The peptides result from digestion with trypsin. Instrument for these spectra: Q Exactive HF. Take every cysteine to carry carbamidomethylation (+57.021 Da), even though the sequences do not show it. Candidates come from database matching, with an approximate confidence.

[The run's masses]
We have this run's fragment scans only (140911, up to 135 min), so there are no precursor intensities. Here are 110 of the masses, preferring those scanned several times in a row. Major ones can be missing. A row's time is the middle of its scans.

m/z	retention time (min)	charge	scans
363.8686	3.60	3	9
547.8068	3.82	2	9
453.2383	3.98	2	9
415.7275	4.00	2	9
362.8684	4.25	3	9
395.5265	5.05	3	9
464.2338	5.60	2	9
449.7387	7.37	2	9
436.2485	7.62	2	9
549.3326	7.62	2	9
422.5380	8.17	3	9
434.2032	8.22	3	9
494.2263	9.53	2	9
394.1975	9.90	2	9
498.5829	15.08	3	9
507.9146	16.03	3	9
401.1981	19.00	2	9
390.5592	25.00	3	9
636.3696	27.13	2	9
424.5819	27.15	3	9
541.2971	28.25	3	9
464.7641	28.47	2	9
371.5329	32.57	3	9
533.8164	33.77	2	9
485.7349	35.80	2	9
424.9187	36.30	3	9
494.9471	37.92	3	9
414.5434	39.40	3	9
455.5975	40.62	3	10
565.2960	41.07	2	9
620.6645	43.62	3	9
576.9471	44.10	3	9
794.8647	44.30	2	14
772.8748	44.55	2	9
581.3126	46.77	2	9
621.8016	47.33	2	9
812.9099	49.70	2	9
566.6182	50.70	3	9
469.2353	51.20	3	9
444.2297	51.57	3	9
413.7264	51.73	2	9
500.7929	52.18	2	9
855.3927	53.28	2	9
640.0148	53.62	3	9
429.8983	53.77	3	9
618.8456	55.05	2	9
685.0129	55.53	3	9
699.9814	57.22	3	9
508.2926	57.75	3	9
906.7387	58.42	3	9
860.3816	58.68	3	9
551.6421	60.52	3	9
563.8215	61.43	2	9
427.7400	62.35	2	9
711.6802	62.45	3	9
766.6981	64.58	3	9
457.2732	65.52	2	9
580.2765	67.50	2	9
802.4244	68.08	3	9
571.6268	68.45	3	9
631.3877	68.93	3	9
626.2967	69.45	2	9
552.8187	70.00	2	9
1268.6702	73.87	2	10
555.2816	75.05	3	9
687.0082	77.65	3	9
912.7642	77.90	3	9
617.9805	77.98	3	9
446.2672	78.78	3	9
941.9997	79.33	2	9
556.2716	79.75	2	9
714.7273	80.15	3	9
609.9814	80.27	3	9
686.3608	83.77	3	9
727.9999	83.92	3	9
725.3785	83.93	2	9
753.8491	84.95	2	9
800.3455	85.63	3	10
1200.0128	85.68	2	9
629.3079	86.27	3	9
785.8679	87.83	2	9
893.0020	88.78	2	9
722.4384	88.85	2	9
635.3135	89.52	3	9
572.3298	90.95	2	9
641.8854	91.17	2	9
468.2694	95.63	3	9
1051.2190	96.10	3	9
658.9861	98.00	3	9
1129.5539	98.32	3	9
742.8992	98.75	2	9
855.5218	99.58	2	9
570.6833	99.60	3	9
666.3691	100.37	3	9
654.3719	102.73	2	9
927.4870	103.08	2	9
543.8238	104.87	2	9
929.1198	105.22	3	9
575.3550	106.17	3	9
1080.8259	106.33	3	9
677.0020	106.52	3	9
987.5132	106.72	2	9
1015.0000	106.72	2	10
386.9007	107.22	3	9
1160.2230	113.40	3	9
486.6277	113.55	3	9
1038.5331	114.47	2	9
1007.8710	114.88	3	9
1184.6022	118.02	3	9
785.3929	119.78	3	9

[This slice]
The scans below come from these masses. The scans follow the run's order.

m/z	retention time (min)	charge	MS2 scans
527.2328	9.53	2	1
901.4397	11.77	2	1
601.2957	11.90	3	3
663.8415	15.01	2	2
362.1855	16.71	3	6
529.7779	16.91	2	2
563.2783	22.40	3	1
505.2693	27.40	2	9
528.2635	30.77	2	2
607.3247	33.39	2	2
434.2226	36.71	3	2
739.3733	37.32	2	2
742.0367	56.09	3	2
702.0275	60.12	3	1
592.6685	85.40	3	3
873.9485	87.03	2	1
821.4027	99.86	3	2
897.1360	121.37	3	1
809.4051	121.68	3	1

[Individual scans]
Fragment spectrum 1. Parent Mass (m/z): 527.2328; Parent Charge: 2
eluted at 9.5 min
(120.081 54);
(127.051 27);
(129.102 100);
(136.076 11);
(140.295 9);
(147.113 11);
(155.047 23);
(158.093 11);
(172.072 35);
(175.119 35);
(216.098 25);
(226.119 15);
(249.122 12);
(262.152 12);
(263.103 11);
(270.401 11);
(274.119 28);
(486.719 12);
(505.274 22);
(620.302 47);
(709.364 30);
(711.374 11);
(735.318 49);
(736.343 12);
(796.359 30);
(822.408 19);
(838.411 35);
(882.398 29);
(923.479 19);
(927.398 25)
Matches:
1. GNFDDQTTR	95%
Fragment matches: 120.081: imm(F) | 620.302: y5 | 172.072: b2 | 175.119: y1 | 882.398: y7 | 155.047: b2-NH3 | 505.274: y4 | 158.093: y1-NH3

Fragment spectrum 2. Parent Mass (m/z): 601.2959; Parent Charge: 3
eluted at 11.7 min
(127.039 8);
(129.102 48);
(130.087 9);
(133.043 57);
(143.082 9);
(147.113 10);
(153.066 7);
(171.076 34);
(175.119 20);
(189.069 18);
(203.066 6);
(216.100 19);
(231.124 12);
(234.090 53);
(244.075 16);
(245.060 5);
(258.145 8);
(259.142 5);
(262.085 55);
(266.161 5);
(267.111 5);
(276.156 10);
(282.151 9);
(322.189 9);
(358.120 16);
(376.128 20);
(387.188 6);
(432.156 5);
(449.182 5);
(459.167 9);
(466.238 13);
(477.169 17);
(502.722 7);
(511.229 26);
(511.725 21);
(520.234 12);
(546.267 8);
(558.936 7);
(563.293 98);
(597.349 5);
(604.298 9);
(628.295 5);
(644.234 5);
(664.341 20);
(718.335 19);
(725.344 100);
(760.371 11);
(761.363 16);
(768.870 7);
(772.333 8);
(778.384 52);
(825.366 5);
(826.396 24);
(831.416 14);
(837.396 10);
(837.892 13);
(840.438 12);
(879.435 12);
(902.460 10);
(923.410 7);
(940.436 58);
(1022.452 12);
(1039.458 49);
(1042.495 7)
Matches:
1. KHEDFDKAINAQEEK	90%
Fragment matches: 129.102: y1-H2O | 718.335: y6 | 831.416: y7 | 837.892: y14^2+i | 147.113: y1 | 902.460: y8 | 837.396: y14^2 | 276.156: y2 | 130.087: y1-NH3 | 604.298: y5 | 258.145: y2-H2O | 772.333: b6 | 768.870: y13^2 | 387.188: y3-H2O | 266.161: b2

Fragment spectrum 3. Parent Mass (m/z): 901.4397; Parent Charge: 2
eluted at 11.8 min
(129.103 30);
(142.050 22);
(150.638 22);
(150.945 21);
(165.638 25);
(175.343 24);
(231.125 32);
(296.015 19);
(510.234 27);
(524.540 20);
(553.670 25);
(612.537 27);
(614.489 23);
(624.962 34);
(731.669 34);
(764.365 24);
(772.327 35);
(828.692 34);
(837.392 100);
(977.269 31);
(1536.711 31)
Matches:
1. KHEDFDKAINAQEEK	90%
Fragment matches: 837.392: y14^2 | 772.327: b6 | 1536.711: y13 | 129.103: y1-H2O | 510.234: b4

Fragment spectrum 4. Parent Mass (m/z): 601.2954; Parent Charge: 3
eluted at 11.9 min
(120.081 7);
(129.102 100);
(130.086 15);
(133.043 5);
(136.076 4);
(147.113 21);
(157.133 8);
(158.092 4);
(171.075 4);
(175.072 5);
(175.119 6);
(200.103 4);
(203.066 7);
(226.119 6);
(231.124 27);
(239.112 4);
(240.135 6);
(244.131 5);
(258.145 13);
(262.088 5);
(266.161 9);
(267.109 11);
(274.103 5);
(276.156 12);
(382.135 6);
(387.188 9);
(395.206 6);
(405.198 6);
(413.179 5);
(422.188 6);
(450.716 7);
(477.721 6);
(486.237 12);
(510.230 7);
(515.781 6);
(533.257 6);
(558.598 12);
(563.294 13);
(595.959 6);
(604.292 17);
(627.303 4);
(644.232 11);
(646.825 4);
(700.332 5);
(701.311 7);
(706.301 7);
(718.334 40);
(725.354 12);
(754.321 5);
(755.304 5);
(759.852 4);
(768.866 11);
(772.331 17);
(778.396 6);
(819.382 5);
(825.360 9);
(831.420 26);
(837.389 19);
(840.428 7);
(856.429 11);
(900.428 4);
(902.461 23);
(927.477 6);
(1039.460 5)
The same neutral mass as scan 3, in a different charge state and at about the same time. Recurring here: that scan's b4, b6 and y14^2.
Matches:
1. KHEDFDKAINAQEEK	99%
Fragment matches: 129.102: y1-H2O | 718.334: y6 | 831.420: y7 | 902.461: y8 | 147.113: y1 | 837.389: y14^2 | 772.331: b6 | 604.292: y5 | 130.086: y1-NH3 | 258.145: y2-H2O | 486.237: b8^2 | 276.156: y2 | 558.598: y14^3 | 768.866: y13^2 | 267.109: HE internal | 266.161: b2 | 387.188: y3-H2O | 450.716: b7^2 | 701.311: y6-NH3 | 120.081: imm(F) | 510.230: b4 | 382.135: HED internal | 405.198: y3 | 395.206: b3 | 515.781: y9^2 | 533.257: y4 | 477.721: b8-NH3^2 | 700.332: y6-H2O | 755.304: b6-NH3 | 819.382: b14-H2O^2 | 244.131: DK internal | 754.321: b6-H2O | 759.852: y13-H2O^2 | 646.825: y11^2 | 900.428: b7 | 239.112: HE-CO internal | 200.103: AQ internal

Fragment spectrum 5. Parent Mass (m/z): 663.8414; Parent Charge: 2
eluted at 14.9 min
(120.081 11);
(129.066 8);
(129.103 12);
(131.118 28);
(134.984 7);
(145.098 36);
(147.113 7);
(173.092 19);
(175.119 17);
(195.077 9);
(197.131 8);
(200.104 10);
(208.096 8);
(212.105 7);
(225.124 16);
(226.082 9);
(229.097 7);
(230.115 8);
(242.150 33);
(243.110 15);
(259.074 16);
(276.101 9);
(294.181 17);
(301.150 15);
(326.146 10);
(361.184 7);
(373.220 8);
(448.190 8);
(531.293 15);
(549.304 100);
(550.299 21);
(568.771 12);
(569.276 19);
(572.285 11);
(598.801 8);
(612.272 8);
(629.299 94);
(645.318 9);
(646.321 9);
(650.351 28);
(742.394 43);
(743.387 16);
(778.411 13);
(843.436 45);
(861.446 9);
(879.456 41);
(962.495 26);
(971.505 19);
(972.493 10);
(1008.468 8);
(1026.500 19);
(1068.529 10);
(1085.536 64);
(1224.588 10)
Matches:
1. LQNQTIGPNGER	99%
Fragment matches: 629.299: y6 | 1085.536: y10 | 843.436: y8 | 742.394: y7 | 242.150: b2 | 971.505: y9 | 175.119: y1 | 225.124: b2-NH3 | 572.285: y5 | 326.146: GPNG internal | 612.272: y6-NH3 | 361.184: y3

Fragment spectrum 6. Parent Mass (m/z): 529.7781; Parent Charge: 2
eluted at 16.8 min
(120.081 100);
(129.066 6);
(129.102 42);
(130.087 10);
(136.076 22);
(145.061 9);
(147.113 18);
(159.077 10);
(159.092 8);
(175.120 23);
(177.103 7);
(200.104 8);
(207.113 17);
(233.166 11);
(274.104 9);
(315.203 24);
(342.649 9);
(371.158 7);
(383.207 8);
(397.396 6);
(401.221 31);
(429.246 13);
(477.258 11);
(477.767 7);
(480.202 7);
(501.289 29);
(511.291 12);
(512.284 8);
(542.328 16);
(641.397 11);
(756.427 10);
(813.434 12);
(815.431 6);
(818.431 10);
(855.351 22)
Matches:
1. SGTGDVINPAK	99%
Fragment matches: 129.102: y1-H2O | 315.203: y3 | 147.113: y1 | 542.328: y5 | 429.246: y4 | 641.397: y6 | 477.258: y10-H2O^2 | 130.087: y1-NH3 | 756.427: y7 | 274.104: TGD internal | 145.061: b2

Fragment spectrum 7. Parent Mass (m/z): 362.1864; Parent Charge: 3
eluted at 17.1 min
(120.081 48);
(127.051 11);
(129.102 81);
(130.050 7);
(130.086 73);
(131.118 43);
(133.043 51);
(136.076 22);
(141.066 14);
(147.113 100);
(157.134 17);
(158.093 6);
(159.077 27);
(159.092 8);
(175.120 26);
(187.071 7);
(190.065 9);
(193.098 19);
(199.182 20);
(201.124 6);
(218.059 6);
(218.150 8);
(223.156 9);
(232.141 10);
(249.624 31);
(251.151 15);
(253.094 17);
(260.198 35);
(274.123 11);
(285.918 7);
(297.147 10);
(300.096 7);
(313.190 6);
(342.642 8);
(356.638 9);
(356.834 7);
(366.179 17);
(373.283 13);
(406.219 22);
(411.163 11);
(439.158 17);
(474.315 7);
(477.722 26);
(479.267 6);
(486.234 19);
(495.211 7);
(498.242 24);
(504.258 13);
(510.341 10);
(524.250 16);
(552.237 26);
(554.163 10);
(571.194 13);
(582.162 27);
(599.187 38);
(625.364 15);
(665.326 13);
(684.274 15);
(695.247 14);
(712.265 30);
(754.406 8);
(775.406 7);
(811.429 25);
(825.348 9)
Matches:
1. LCGEDHIIK	99%
Fragment matches: 147.113: y1 | 129.102: y1-H2O | 130.086: y1-NH3 | 133.043: imm(C(cam)) | 260.198: y2 | 712.265: b6 | 477.722: y8-NH3^2 | 811.429: y7 | 406.219: y7^2 | 486.234: y8^2 | 439.158: GEDH internal | 366.179: DHI internal | 684.274: a6 | 625.364: y5 | 373.283: y3 | 274.123: b2 | 510.341: y4 | 356.638: b6^2 | 825.348: b7 | 754.406: y6 | 313.190: y5^2

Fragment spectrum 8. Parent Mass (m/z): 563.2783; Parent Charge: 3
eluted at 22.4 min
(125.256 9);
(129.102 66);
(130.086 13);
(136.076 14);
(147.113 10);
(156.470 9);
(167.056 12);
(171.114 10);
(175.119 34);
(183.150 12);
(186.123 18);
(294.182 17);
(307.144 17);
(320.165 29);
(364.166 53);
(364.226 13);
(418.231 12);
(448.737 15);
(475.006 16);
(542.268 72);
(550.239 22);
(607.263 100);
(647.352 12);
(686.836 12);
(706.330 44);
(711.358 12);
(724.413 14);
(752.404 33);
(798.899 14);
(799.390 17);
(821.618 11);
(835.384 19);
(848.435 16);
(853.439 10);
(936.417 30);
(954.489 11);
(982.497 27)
Matches:
1. QRDAAPLTEVGSQCR	99%
Fragment matches: 607.263: y5 | 542.268: b5 | 706.330: y6 | 175.119: y1 | 752.404: b7 | 936.417: y8 | 320.165: b6^2 | 982.497: b9 | 550.239: y4 | 724.413: a7

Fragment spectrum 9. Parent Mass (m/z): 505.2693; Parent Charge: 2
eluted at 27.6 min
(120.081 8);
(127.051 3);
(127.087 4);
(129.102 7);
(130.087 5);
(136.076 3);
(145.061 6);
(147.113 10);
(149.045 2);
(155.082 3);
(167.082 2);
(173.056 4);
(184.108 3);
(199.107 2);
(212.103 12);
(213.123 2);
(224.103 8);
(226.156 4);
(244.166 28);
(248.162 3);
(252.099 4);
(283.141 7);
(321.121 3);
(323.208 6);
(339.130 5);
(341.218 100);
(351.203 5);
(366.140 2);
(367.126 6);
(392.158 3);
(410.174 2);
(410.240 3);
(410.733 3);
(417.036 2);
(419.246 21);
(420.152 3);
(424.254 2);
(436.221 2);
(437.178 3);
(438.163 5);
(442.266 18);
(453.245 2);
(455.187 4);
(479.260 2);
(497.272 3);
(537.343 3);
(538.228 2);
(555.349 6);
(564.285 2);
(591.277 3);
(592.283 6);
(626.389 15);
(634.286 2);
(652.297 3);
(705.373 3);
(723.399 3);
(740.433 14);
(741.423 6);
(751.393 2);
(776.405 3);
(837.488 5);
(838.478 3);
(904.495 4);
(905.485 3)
Matches:
1. DGPNALTPPK	99%
Fragment matches: 341.218: y3 | 244.166: y2 | 419.246: y8^2 | 442.266: y4 | 626.389: y6 | 740.433: y7 | 212.103: PN internal | 147.113: y1 | 283.141: PNA internal | 129.102: y1-H2O | 323.208: y3-H2O | 555.349: y5 | 145.061: a2 | 367.126: b4-NH3 | 837.488: y8 | 130.087: y1-NH3 | 438.163: b5-NH3 | 226.156: y2-H2O | 127.087: GP-CO internal | 252.099: b3-H2O | 173.056: b2 | 455.187: b5 | 497.272: PNALT internal | 410.733: y8-NH3^2 | 437.178: b5-H2O | 652.297: b7-NH3 | 155.082: GP internal | 184.108: PN-CO internal | 537.343: y5-H2O | 723.399: y7-NH3 | 410.240: y8-H2O^2 | 424.254: y4-H2O | 366.140: b4-H2O | 199.107: TP internal

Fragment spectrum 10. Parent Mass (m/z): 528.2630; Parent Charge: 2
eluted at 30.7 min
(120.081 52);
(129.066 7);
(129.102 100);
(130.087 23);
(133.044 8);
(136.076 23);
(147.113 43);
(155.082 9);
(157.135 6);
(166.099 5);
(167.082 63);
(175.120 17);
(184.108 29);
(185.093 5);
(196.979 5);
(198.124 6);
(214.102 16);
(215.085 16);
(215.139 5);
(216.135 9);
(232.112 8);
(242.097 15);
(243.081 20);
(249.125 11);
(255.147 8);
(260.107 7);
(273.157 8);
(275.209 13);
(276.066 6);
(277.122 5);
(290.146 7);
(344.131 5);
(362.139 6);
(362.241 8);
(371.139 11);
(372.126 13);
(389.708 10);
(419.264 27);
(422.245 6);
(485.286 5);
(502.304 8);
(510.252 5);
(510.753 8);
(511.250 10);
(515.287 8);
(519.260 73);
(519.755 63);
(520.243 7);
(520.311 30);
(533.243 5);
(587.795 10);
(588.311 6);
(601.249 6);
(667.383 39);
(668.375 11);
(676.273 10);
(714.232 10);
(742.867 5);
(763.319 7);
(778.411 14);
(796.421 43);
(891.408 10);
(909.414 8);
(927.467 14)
Matches:
1. QMEFTGSKK	99%
Fragment matches: 129.102: y1-H2O | 519.260: prec-H2O^2 | 519.755: prec-NH3^2 | 120.081: imm(F) | 796.421: y7 | 147.113: y1 | 667.383: y6 | 520.311: y5 | 419.264: y4 | 130.087: y1-NH3 | 243.081: b2-NH3 | 242.097: b2-H2O | 778.411: y7-H2O | 927.467: y8 | 372.126: b3-NH3 | 275.209: y2 | 371.139: b3-H2O | 249.125: FT internal | 891.408: b8-H2O | 389.708: y7-H2O^2 | 676.273: b6-H2O | 216.135: SK internal | 909.414: b8 | 232.112: a2 | 273.157: GSK internal | 502.304: y5-H2O | 255.147: GSK-H2O internal | 362.241: y3 | 260.107: b2 | 198.124: SK-H2O internal | 277.122: EF internal

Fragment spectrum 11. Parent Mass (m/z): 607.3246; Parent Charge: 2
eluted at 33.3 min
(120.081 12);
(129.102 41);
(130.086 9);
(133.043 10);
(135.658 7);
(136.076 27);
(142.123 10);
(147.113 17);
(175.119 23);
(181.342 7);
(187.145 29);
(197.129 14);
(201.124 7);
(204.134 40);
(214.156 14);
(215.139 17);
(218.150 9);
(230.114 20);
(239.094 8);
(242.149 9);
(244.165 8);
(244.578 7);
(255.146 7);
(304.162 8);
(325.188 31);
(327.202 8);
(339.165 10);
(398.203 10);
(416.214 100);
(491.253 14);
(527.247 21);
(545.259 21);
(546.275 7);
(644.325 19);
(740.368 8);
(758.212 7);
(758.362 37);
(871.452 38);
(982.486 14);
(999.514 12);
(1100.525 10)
Matches:
1. ITQLNVEPDGK	99%
Fragment matches: 416.214: y4 | 129.102: y1-H2O | 204.134: y2 | 871.452: y8 | 758.362: y7 | 325.188: b3-H2O | 187.145: a2 | 545.259: y5 | 527.247: y5-H2O | 230.114: TQ internal | 644.325: y6 | 215.139: b2 | 147.113: y1 | 197.129: b2-H2O | 214.156: QL-CO internal | 491.253: y9-H2O^2 | 982.486: y9-NH3 | 999.514: y9 | 398.203: y4-H2O | 130.086: y1-NH3 | 242.149: QL internal | 327.202: LNV internal

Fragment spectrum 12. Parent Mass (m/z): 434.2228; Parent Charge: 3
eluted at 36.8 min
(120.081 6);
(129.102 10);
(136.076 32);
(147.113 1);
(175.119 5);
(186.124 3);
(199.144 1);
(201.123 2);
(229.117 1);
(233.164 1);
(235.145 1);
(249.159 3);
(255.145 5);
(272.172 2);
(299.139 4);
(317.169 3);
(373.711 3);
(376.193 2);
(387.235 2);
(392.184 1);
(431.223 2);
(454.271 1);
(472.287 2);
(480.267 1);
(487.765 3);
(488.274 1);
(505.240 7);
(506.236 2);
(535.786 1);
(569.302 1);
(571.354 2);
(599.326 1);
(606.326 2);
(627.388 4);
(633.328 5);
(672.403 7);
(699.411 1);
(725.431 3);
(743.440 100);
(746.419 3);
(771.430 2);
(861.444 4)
Matches:
1. YYLDLKENSR	99%
Fragment matches: 136.076: imm(Y) | 505.240: y4 | 175.119: y1 | 633.328: y5 | 299.139: a2 | 861.444: y7 | 487.765: y8^2 | 746.419: y6 | 373.711: y6^2 | 317.169: y5^2 | 431.223: y7^2 | 376.193: y3 | 569.302: y9^2

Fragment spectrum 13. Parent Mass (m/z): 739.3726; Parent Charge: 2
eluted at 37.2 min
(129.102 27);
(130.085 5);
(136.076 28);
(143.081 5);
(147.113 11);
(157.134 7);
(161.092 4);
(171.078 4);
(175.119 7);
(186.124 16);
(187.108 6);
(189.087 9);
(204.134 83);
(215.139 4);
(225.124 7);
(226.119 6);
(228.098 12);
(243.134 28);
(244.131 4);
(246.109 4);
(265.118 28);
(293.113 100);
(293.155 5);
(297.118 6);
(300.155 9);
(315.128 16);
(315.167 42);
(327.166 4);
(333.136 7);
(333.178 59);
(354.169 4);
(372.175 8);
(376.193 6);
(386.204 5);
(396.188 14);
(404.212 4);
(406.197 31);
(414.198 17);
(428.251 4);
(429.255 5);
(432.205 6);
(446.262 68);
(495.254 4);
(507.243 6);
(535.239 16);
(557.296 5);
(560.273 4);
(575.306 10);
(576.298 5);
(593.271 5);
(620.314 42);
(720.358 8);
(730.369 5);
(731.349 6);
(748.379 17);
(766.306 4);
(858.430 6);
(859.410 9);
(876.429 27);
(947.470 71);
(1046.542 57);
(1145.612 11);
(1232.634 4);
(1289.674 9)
Matches:
1. STGSVVAQQPFGGSR	99%
Fragment matches: 947.470: y9 | 1046.542: y10 | 620.314: y6 | 876.429: y8 | 748.379: y7 | 414.198: b5-H2O | 315.128: b4-H2O | 228.098: b3-H2O | 1145.612: y11 | 189.087: b2 | 1289.674: y13 | 859.410: y8-NH3 | 333.136: b4 | 175.119: y1 | 226.119: GSV-H2O internal | 858.430: b9 | 432.205: b5 | 731.349: y7-NH3 | 376.193: y4 | 730.369: b8 | 246.109: b3 | 161.092: a2 | 1232.634: y12 | 171.078: b2-H2O | 244.131: GSV internal | 404.212: a5

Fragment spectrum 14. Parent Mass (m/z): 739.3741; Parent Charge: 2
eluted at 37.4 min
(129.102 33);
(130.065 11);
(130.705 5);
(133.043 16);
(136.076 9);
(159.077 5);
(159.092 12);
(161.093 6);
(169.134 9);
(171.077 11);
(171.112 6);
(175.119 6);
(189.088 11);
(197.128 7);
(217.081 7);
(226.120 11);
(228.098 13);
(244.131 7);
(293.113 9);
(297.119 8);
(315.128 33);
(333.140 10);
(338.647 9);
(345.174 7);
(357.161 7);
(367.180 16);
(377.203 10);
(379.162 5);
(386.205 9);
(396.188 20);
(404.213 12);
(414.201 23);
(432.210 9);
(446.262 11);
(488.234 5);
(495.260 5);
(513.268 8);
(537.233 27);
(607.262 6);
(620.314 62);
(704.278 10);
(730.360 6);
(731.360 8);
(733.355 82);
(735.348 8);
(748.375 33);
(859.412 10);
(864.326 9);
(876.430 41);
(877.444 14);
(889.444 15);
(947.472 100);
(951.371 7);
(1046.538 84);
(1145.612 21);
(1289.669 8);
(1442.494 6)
The same precursor as scan 13 and at about the same time. Recurring here: that scan's y1, y6, y7, y8, y9, y10, y11 and y13.
Matches:
1. STGSVVAQQPFGGSR	99%
Fragment matches: 947.472: y9 | 1046.538: y10 | 620.314: y6 | 876.430: y8 | 315.128: b4-H2O | 748.375: y7 | 414.201: b5-H2O | 1145.612: y11 | 228.098: b3-H2O | 404.213: a5 | 171.077: b2-H2O | 189.088: b2 | 226.120: QP internal | 859.412: y8-NH3 | 333.140: b4 | 432.210: b5 | 513.268: b6-H2O | 731.360: y7-NH3 | 1289.669: y13 | 244.131: GSV internal | 161.093: a2 | 171.112: VA internal | 175.119: y1 | 159.077: TG internal

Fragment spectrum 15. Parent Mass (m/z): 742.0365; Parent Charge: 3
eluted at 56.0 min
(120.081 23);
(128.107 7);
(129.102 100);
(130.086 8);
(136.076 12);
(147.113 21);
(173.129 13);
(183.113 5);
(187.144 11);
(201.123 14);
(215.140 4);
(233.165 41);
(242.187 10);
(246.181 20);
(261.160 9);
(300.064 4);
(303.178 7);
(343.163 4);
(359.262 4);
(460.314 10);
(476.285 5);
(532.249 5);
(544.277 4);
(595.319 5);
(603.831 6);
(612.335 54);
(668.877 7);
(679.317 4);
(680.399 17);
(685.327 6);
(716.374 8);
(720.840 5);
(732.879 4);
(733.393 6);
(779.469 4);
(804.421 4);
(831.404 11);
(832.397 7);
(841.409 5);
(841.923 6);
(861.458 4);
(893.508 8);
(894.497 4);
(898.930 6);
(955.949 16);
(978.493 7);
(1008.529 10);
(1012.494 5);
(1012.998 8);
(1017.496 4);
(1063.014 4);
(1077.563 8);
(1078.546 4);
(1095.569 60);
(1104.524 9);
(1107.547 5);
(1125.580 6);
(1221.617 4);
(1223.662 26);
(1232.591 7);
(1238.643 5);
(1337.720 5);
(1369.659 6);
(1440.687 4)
Matches:
1. VTINDIQAHQSSVDALNDAGR	99%
Fragment matches: 955.949: y18^2 | 201.123: b2 | 173.129: a2 | 831.404: y8 | 1104.524: y11 | 1012.998: y19^2+i | 716.374: y7 | 832.397: y16-H2O^2 | 303.178: y3 | 1232.591: y12 | 685.327: y13^2 | 898.930: y17^2 | 1369.659: y13 | 532.249: y5 | 1012.494: y19^2 | 720.840: y14^2 | 841.409: y16^2 | 183.113: b2-H2O | 1017.496: y10 | 1063.014: y20^2 | 1440.687: y14

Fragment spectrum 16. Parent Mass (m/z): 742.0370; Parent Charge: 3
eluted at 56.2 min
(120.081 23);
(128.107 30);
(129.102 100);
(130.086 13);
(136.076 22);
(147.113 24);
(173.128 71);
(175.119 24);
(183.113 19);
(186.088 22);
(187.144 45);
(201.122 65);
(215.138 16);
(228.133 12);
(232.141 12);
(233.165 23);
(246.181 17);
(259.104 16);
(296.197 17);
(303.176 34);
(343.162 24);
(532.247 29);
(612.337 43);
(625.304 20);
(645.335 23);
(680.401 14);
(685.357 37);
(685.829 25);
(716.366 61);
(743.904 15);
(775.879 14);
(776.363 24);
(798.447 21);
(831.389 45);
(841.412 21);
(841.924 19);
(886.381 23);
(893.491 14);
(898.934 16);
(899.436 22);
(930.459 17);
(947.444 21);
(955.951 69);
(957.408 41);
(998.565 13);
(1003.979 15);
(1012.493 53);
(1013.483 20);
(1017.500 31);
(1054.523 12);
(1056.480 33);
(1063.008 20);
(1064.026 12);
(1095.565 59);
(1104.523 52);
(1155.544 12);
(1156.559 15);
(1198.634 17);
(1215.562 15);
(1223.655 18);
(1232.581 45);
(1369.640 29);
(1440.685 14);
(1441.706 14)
The same precursor as scan 15 and at about the same time. Recurring here: scan 15's y12, y13, y14, y16^2, y17^2, y18^2, y19^2 and y20^2.
Matches:
1. VTINDIQAHQSSVDALNDAGR	99%
Fragment matches: 173.128: a2 | 955.951: y18^2 | 201.122: b2 | 716.366: y7 | 1012.493: y19^2 | 1104.523: y11 | 831.389: y8 | 1232.581: y12 | 187.144: TI-CO internal | 303.176: y3 | 1017.500: y10 | 532.247: y5 | 1369.640: y13 | 776.363: y15-NH3^2 | 175.119: y1 | 343.162: IND internal | 645.335: y6 | 899.436: y17^2+i | 947.444: y18-NH3^2 | 841.412: y16^2 | 1063.008: y20^2 | 183.113: b2-H2O | 296.197: b3-H2O | 930.459: y9 | 215.138: TI internal | 898.934: y17^2 | 1003.979: y19-NH3^2 | 1215.562: y12-NH3 | 1440.685: y14 | 775.879: y15-H2O^2 | 228.133: IN internal | 232.141: y2

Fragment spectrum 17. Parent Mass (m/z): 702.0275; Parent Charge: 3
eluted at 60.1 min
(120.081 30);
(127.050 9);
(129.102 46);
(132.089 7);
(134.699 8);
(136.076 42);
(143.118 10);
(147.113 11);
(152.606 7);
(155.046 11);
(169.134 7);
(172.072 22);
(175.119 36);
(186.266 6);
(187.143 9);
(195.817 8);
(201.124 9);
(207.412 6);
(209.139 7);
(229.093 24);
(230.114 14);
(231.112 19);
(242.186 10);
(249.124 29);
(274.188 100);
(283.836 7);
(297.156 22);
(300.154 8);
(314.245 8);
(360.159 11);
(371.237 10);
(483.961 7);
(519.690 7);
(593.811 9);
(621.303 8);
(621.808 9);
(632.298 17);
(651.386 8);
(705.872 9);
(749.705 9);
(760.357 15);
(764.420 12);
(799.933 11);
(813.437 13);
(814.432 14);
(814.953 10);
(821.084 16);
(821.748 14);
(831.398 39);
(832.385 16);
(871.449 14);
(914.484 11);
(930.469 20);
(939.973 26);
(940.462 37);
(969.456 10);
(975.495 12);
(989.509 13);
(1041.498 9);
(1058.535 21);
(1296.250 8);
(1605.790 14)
Matches:
1. EFTQAVELKQVAQQEAER	99%
Fragment matches: 831.398: y7 | 175.119: y1 | 120.081: imm(F) | 249.124: a2 | 1058.535: y9 | 930.469: y8 | 632.298: y5 | 760.357: y6 | 764.420: y13^2 | 914.484: y16^2 | 799.933: y14^2 | 360.159: b3-H2O | 705.872: y12-H2O^2 | 1041.498: y9-NH3 | 593.811: y10^2 | 300.154: AVE internal

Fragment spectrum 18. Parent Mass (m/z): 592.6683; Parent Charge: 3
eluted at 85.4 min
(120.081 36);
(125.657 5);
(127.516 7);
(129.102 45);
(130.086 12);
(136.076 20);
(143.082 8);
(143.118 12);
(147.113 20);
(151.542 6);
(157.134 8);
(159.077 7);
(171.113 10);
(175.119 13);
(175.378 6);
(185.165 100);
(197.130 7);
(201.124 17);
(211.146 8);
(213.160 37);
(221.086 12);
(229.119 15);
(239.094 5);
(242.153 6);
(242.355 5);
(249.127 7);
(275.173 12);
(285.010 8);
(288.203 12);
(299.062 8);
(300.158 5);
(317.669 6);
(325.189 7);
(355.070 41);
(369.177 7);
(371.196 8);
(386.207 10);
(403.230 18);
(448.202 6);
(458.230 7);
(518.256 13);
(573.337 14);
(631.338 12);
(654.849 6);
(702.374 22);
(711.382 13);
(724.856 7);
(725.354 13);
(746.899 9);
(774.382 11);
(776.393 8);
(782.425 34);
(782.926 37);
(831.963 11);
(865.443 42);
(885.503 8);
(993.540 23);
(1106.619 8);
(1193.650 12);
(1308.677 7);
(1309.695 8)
Matches:
1. IVAALDSVKYALEQGAK	99%
Fragment matches: 185.165: a2 | 129.102: y1-H2O | 782.926: y15^2+i | 213.160: b2 | 782.425: y15^2 | 702.374: y13-H2O^2 | 147.113: y1 | 136.076: imm(Y) | 403.230: y4 | 201.124: y2-NH3 | 229.119: LD internal | 711.382: y13^2 | 130.086: y1-NH3 | 1193.650: y11 | 143.118: VA-CO internal | 275.173: y3 | 831.963: y16^2 | 386.207: y4-NH3 | 171.113: VA internal | 746.899: y14^2 | 1106.619: y10 | 143.082: AA internal | 1308.677: y12 | 654.849: y12^2

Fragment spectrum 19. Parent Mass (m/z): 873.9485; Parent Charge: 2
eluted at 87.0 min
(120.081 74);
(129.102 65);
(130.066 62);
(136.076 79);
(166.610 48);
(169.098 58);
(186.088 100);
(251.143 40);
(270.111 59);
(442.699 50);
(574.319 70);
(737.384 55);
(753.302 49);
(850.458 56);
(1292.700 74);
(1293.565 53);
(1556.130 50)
Matches:
1. GQTPAEAELLYLENAK	90%
Fragment matches: 186.088: b2 | 136.076: imm(Y) | 574.319: y5 | 129.102: y1-H2O | 270.111: b3-NH3 | 169.098: PA internal | 850.458: y7 | 737.384: y6

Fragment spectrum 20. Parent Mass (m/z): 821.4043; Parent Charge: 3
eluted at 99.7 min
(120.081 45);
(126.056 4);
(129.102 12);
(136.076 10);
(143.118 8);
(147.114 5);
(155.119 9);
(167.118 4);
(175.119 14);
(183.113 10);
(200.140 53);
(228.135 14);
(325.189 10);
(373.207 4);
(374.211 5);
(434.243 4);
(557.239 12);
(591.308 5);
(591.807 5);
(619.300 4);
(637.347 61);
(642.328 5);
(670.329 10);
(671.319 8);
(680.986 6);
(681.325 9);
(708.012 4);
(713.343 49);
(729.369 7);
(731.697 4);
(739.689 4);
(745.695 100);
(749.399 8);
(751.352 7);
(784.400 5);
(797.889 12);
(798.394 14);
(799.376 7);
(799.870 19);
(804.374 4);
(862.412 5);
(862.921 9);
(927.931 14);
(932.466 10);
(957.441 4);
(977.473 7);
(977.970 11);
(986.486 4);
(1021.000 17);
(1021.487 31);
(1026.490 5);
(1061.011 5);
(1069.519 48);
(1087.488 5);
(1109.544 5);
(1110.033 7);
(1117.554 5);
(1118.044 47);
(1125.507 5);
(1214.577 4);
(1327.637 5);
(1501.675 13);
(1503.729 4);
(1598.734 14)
Matches:
1. NLPPSVMEHFETATRDPAFFR	99%
Fragment matches: 745.695: y19^3 | 637.347: y5 | 200.140: a2 | 713.343: y18^3 | 1069.519: y18^2 | 1118.044: y19^2 | 120.081: imm(F) | 1021.000: y17^2 | 175.119: y1 | 798.394: y13^2+i | 927.931: y15^2 | 228.135: b2 | 797.889: y13^2 | 977.970: y16^2+i | 325.189: b3 | 862.921: y14^2+i | 729.369: y12^2 | 977.473: y16^2 | 862.412: y14^2 | 1061.011: y18-NH3^2 | 591.807: y10^2+i | 591.308: y10^2 | 1109.544: y19-NH3^2

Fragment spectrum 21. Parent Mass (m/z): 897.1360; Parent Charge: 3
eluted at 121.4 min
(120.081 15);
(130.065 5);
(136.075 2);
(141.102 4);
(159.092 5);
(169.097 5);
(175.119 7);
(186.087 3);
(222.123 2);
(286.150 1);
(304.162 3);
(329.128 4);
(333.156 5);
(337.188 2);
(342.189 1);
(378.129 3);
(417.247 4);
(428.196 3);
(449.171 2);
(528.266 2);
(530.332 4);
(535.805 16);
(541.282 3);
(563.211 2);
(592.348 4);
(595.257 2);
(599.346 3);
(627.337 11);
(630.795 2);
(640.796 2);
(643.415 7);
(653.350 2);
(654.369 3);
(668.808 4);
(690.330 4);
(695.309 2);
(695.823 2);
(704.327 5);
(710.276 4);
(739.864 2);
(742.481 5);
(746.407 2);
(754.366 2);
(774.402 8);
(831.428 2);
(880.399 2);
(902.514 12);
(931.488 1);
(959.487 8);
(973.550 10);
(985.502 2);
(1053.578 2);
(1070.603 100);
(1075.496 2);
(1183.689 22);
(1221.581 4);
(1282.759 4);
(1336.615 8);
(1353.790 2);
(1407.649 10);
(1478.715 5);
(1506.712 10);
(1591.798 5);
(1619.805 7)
Matches:
1. GRQWVFGQFDDAVLPACVLLLER	99%
Fragment matches: 1070.603: y9 | 1183.689: y10 | 535.805: y9^2 | 120.081: imm(F) | 902.514: y7 | 627.337: b5 | 1407.649: b12 | 1506.712: b13 | 973.550: y8 | 959.487: b8 | 1336.615: b11 | 774.402: b6 | 643.415: y5 | 175.119: y1 | 1619.805: b14 | 1478.715: a13 | 169.097: PA internal | 742.481: y6 | 159.092: imm(W) | 333.156: FGQ internal | 1591.798: a14 | 704.327: b12^2 | 592.348: y10^2 | 1282.759: y11 | 329.128: PAC internal | 668.808: b11^2 | 1221.581: b10 | 141.102: PA-CO internal | 530.332: y4 | 417.247: y3 | 541.282: PACVL internal | 378.129: FDD internal | 654.369: PACVLL internal | 186.087: GQ internal | 428.196: PACV internal | 304.162: y2 | 599.346: a5 | 528.266: b4 | 831.428: b7 | 746.407: a6 | 1353.790: y12 | 1053.578: y9-NH3 | 342.189: b3 | 286.150: y2-H2O | 931.488: a8

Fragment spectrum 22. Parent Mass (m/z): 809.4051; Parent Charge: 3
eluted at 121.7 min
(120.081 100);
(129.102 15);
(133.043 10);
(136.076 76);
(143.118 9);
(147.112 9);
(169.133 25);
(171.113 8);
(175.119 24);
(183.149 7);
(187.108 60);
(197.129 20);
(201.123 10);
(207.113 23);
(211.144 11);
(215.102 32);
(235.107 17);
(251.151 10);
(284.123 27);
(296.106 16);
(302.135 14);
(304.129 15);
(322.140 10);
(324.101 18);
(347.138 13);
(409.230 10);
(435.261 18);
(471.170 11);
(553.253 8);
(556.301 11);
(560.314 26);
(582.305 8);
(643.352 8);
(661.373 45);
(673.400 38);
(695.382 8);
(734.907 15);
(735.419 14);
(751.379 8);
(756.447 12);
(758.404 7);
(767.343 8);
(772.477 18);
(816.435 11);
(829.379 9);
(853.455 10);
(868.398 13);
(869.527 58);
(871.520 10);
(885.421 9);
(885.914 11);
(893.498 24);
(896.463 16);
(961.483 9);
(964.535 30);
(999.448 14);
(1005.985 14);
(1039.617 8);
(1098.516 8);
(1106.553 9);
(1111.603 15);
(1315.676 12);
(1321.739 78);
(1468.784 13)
Matches:
1. DVSFSVCYFPLFAHLNSLGPR	99%
Fragment matches: 120.081: imm(F) | 1321.739: y12 | 136.076: imm(Y) | 187.108: a2 | 661.373: y12^2 | 215.102: b2 | 964.535: y9 | 284.123: b3-H2O | 175.119: y1 | 893.498: y8 | 207.113: SF-CO internal | 324.101: CY internal | 235.107: SF internal | 296.106: CY-CO internal | 304.129: SFS-H2O internal | 1111.603: y10 | 734.907: y13^2 | 302.135: b3 | 347.138: SVC internal | 816.435: y14^2 | 556.301: y10^2 | 471.170: CYF internal | 211.144: PL internal | 133.043: imm(C(cam)) | 322.140: SFS internal | 201.123: SL internal | 251.151: HL internal | 143.118: LG-CO internal | 1106.553: y19^2 | 171.113: LG internal | 643.352: y6 | 183.149: PL-CO internal

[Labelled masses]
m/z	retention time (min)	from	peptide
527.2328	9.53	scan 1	GNFDDQTTR
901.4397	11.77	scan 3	KHEDFDKAINAQEEK
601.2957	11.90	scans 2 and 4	KHEDFDKAINAQEEK
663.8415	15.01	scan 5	LQNQTIGPNGER
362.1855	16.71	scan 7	LCGEDHIIK
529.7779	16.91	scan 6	SGTGDVINPAK
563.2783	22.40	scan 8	QRDAAPLTEVGSQCR
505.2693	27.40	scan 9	DGPNALTPPK
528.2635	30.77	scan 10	QMEFTGSKK
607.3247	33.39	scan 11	ITQLNVEPDGK
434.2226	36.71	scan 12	YYLDLKENSR
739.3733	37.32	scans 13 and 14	STGSVVAQQPFGGSR
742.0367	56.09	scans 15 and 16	VTINDIQAHQSSVDALNDAGR
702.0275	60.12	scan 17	EFTQAVELKQVAQQEAER
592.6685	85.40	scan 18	IVAALDSVKYALEQGAK
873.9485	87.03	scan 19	GQTPAEAELLYLENAK
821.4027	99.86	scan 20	NLPPSVMEHFETATRDPAFFR
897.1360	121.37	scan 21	GRQWVFGQFDDAVLPACVLLLER
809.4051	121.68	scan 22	DVSFSVCYFPLFAHLNSLGPR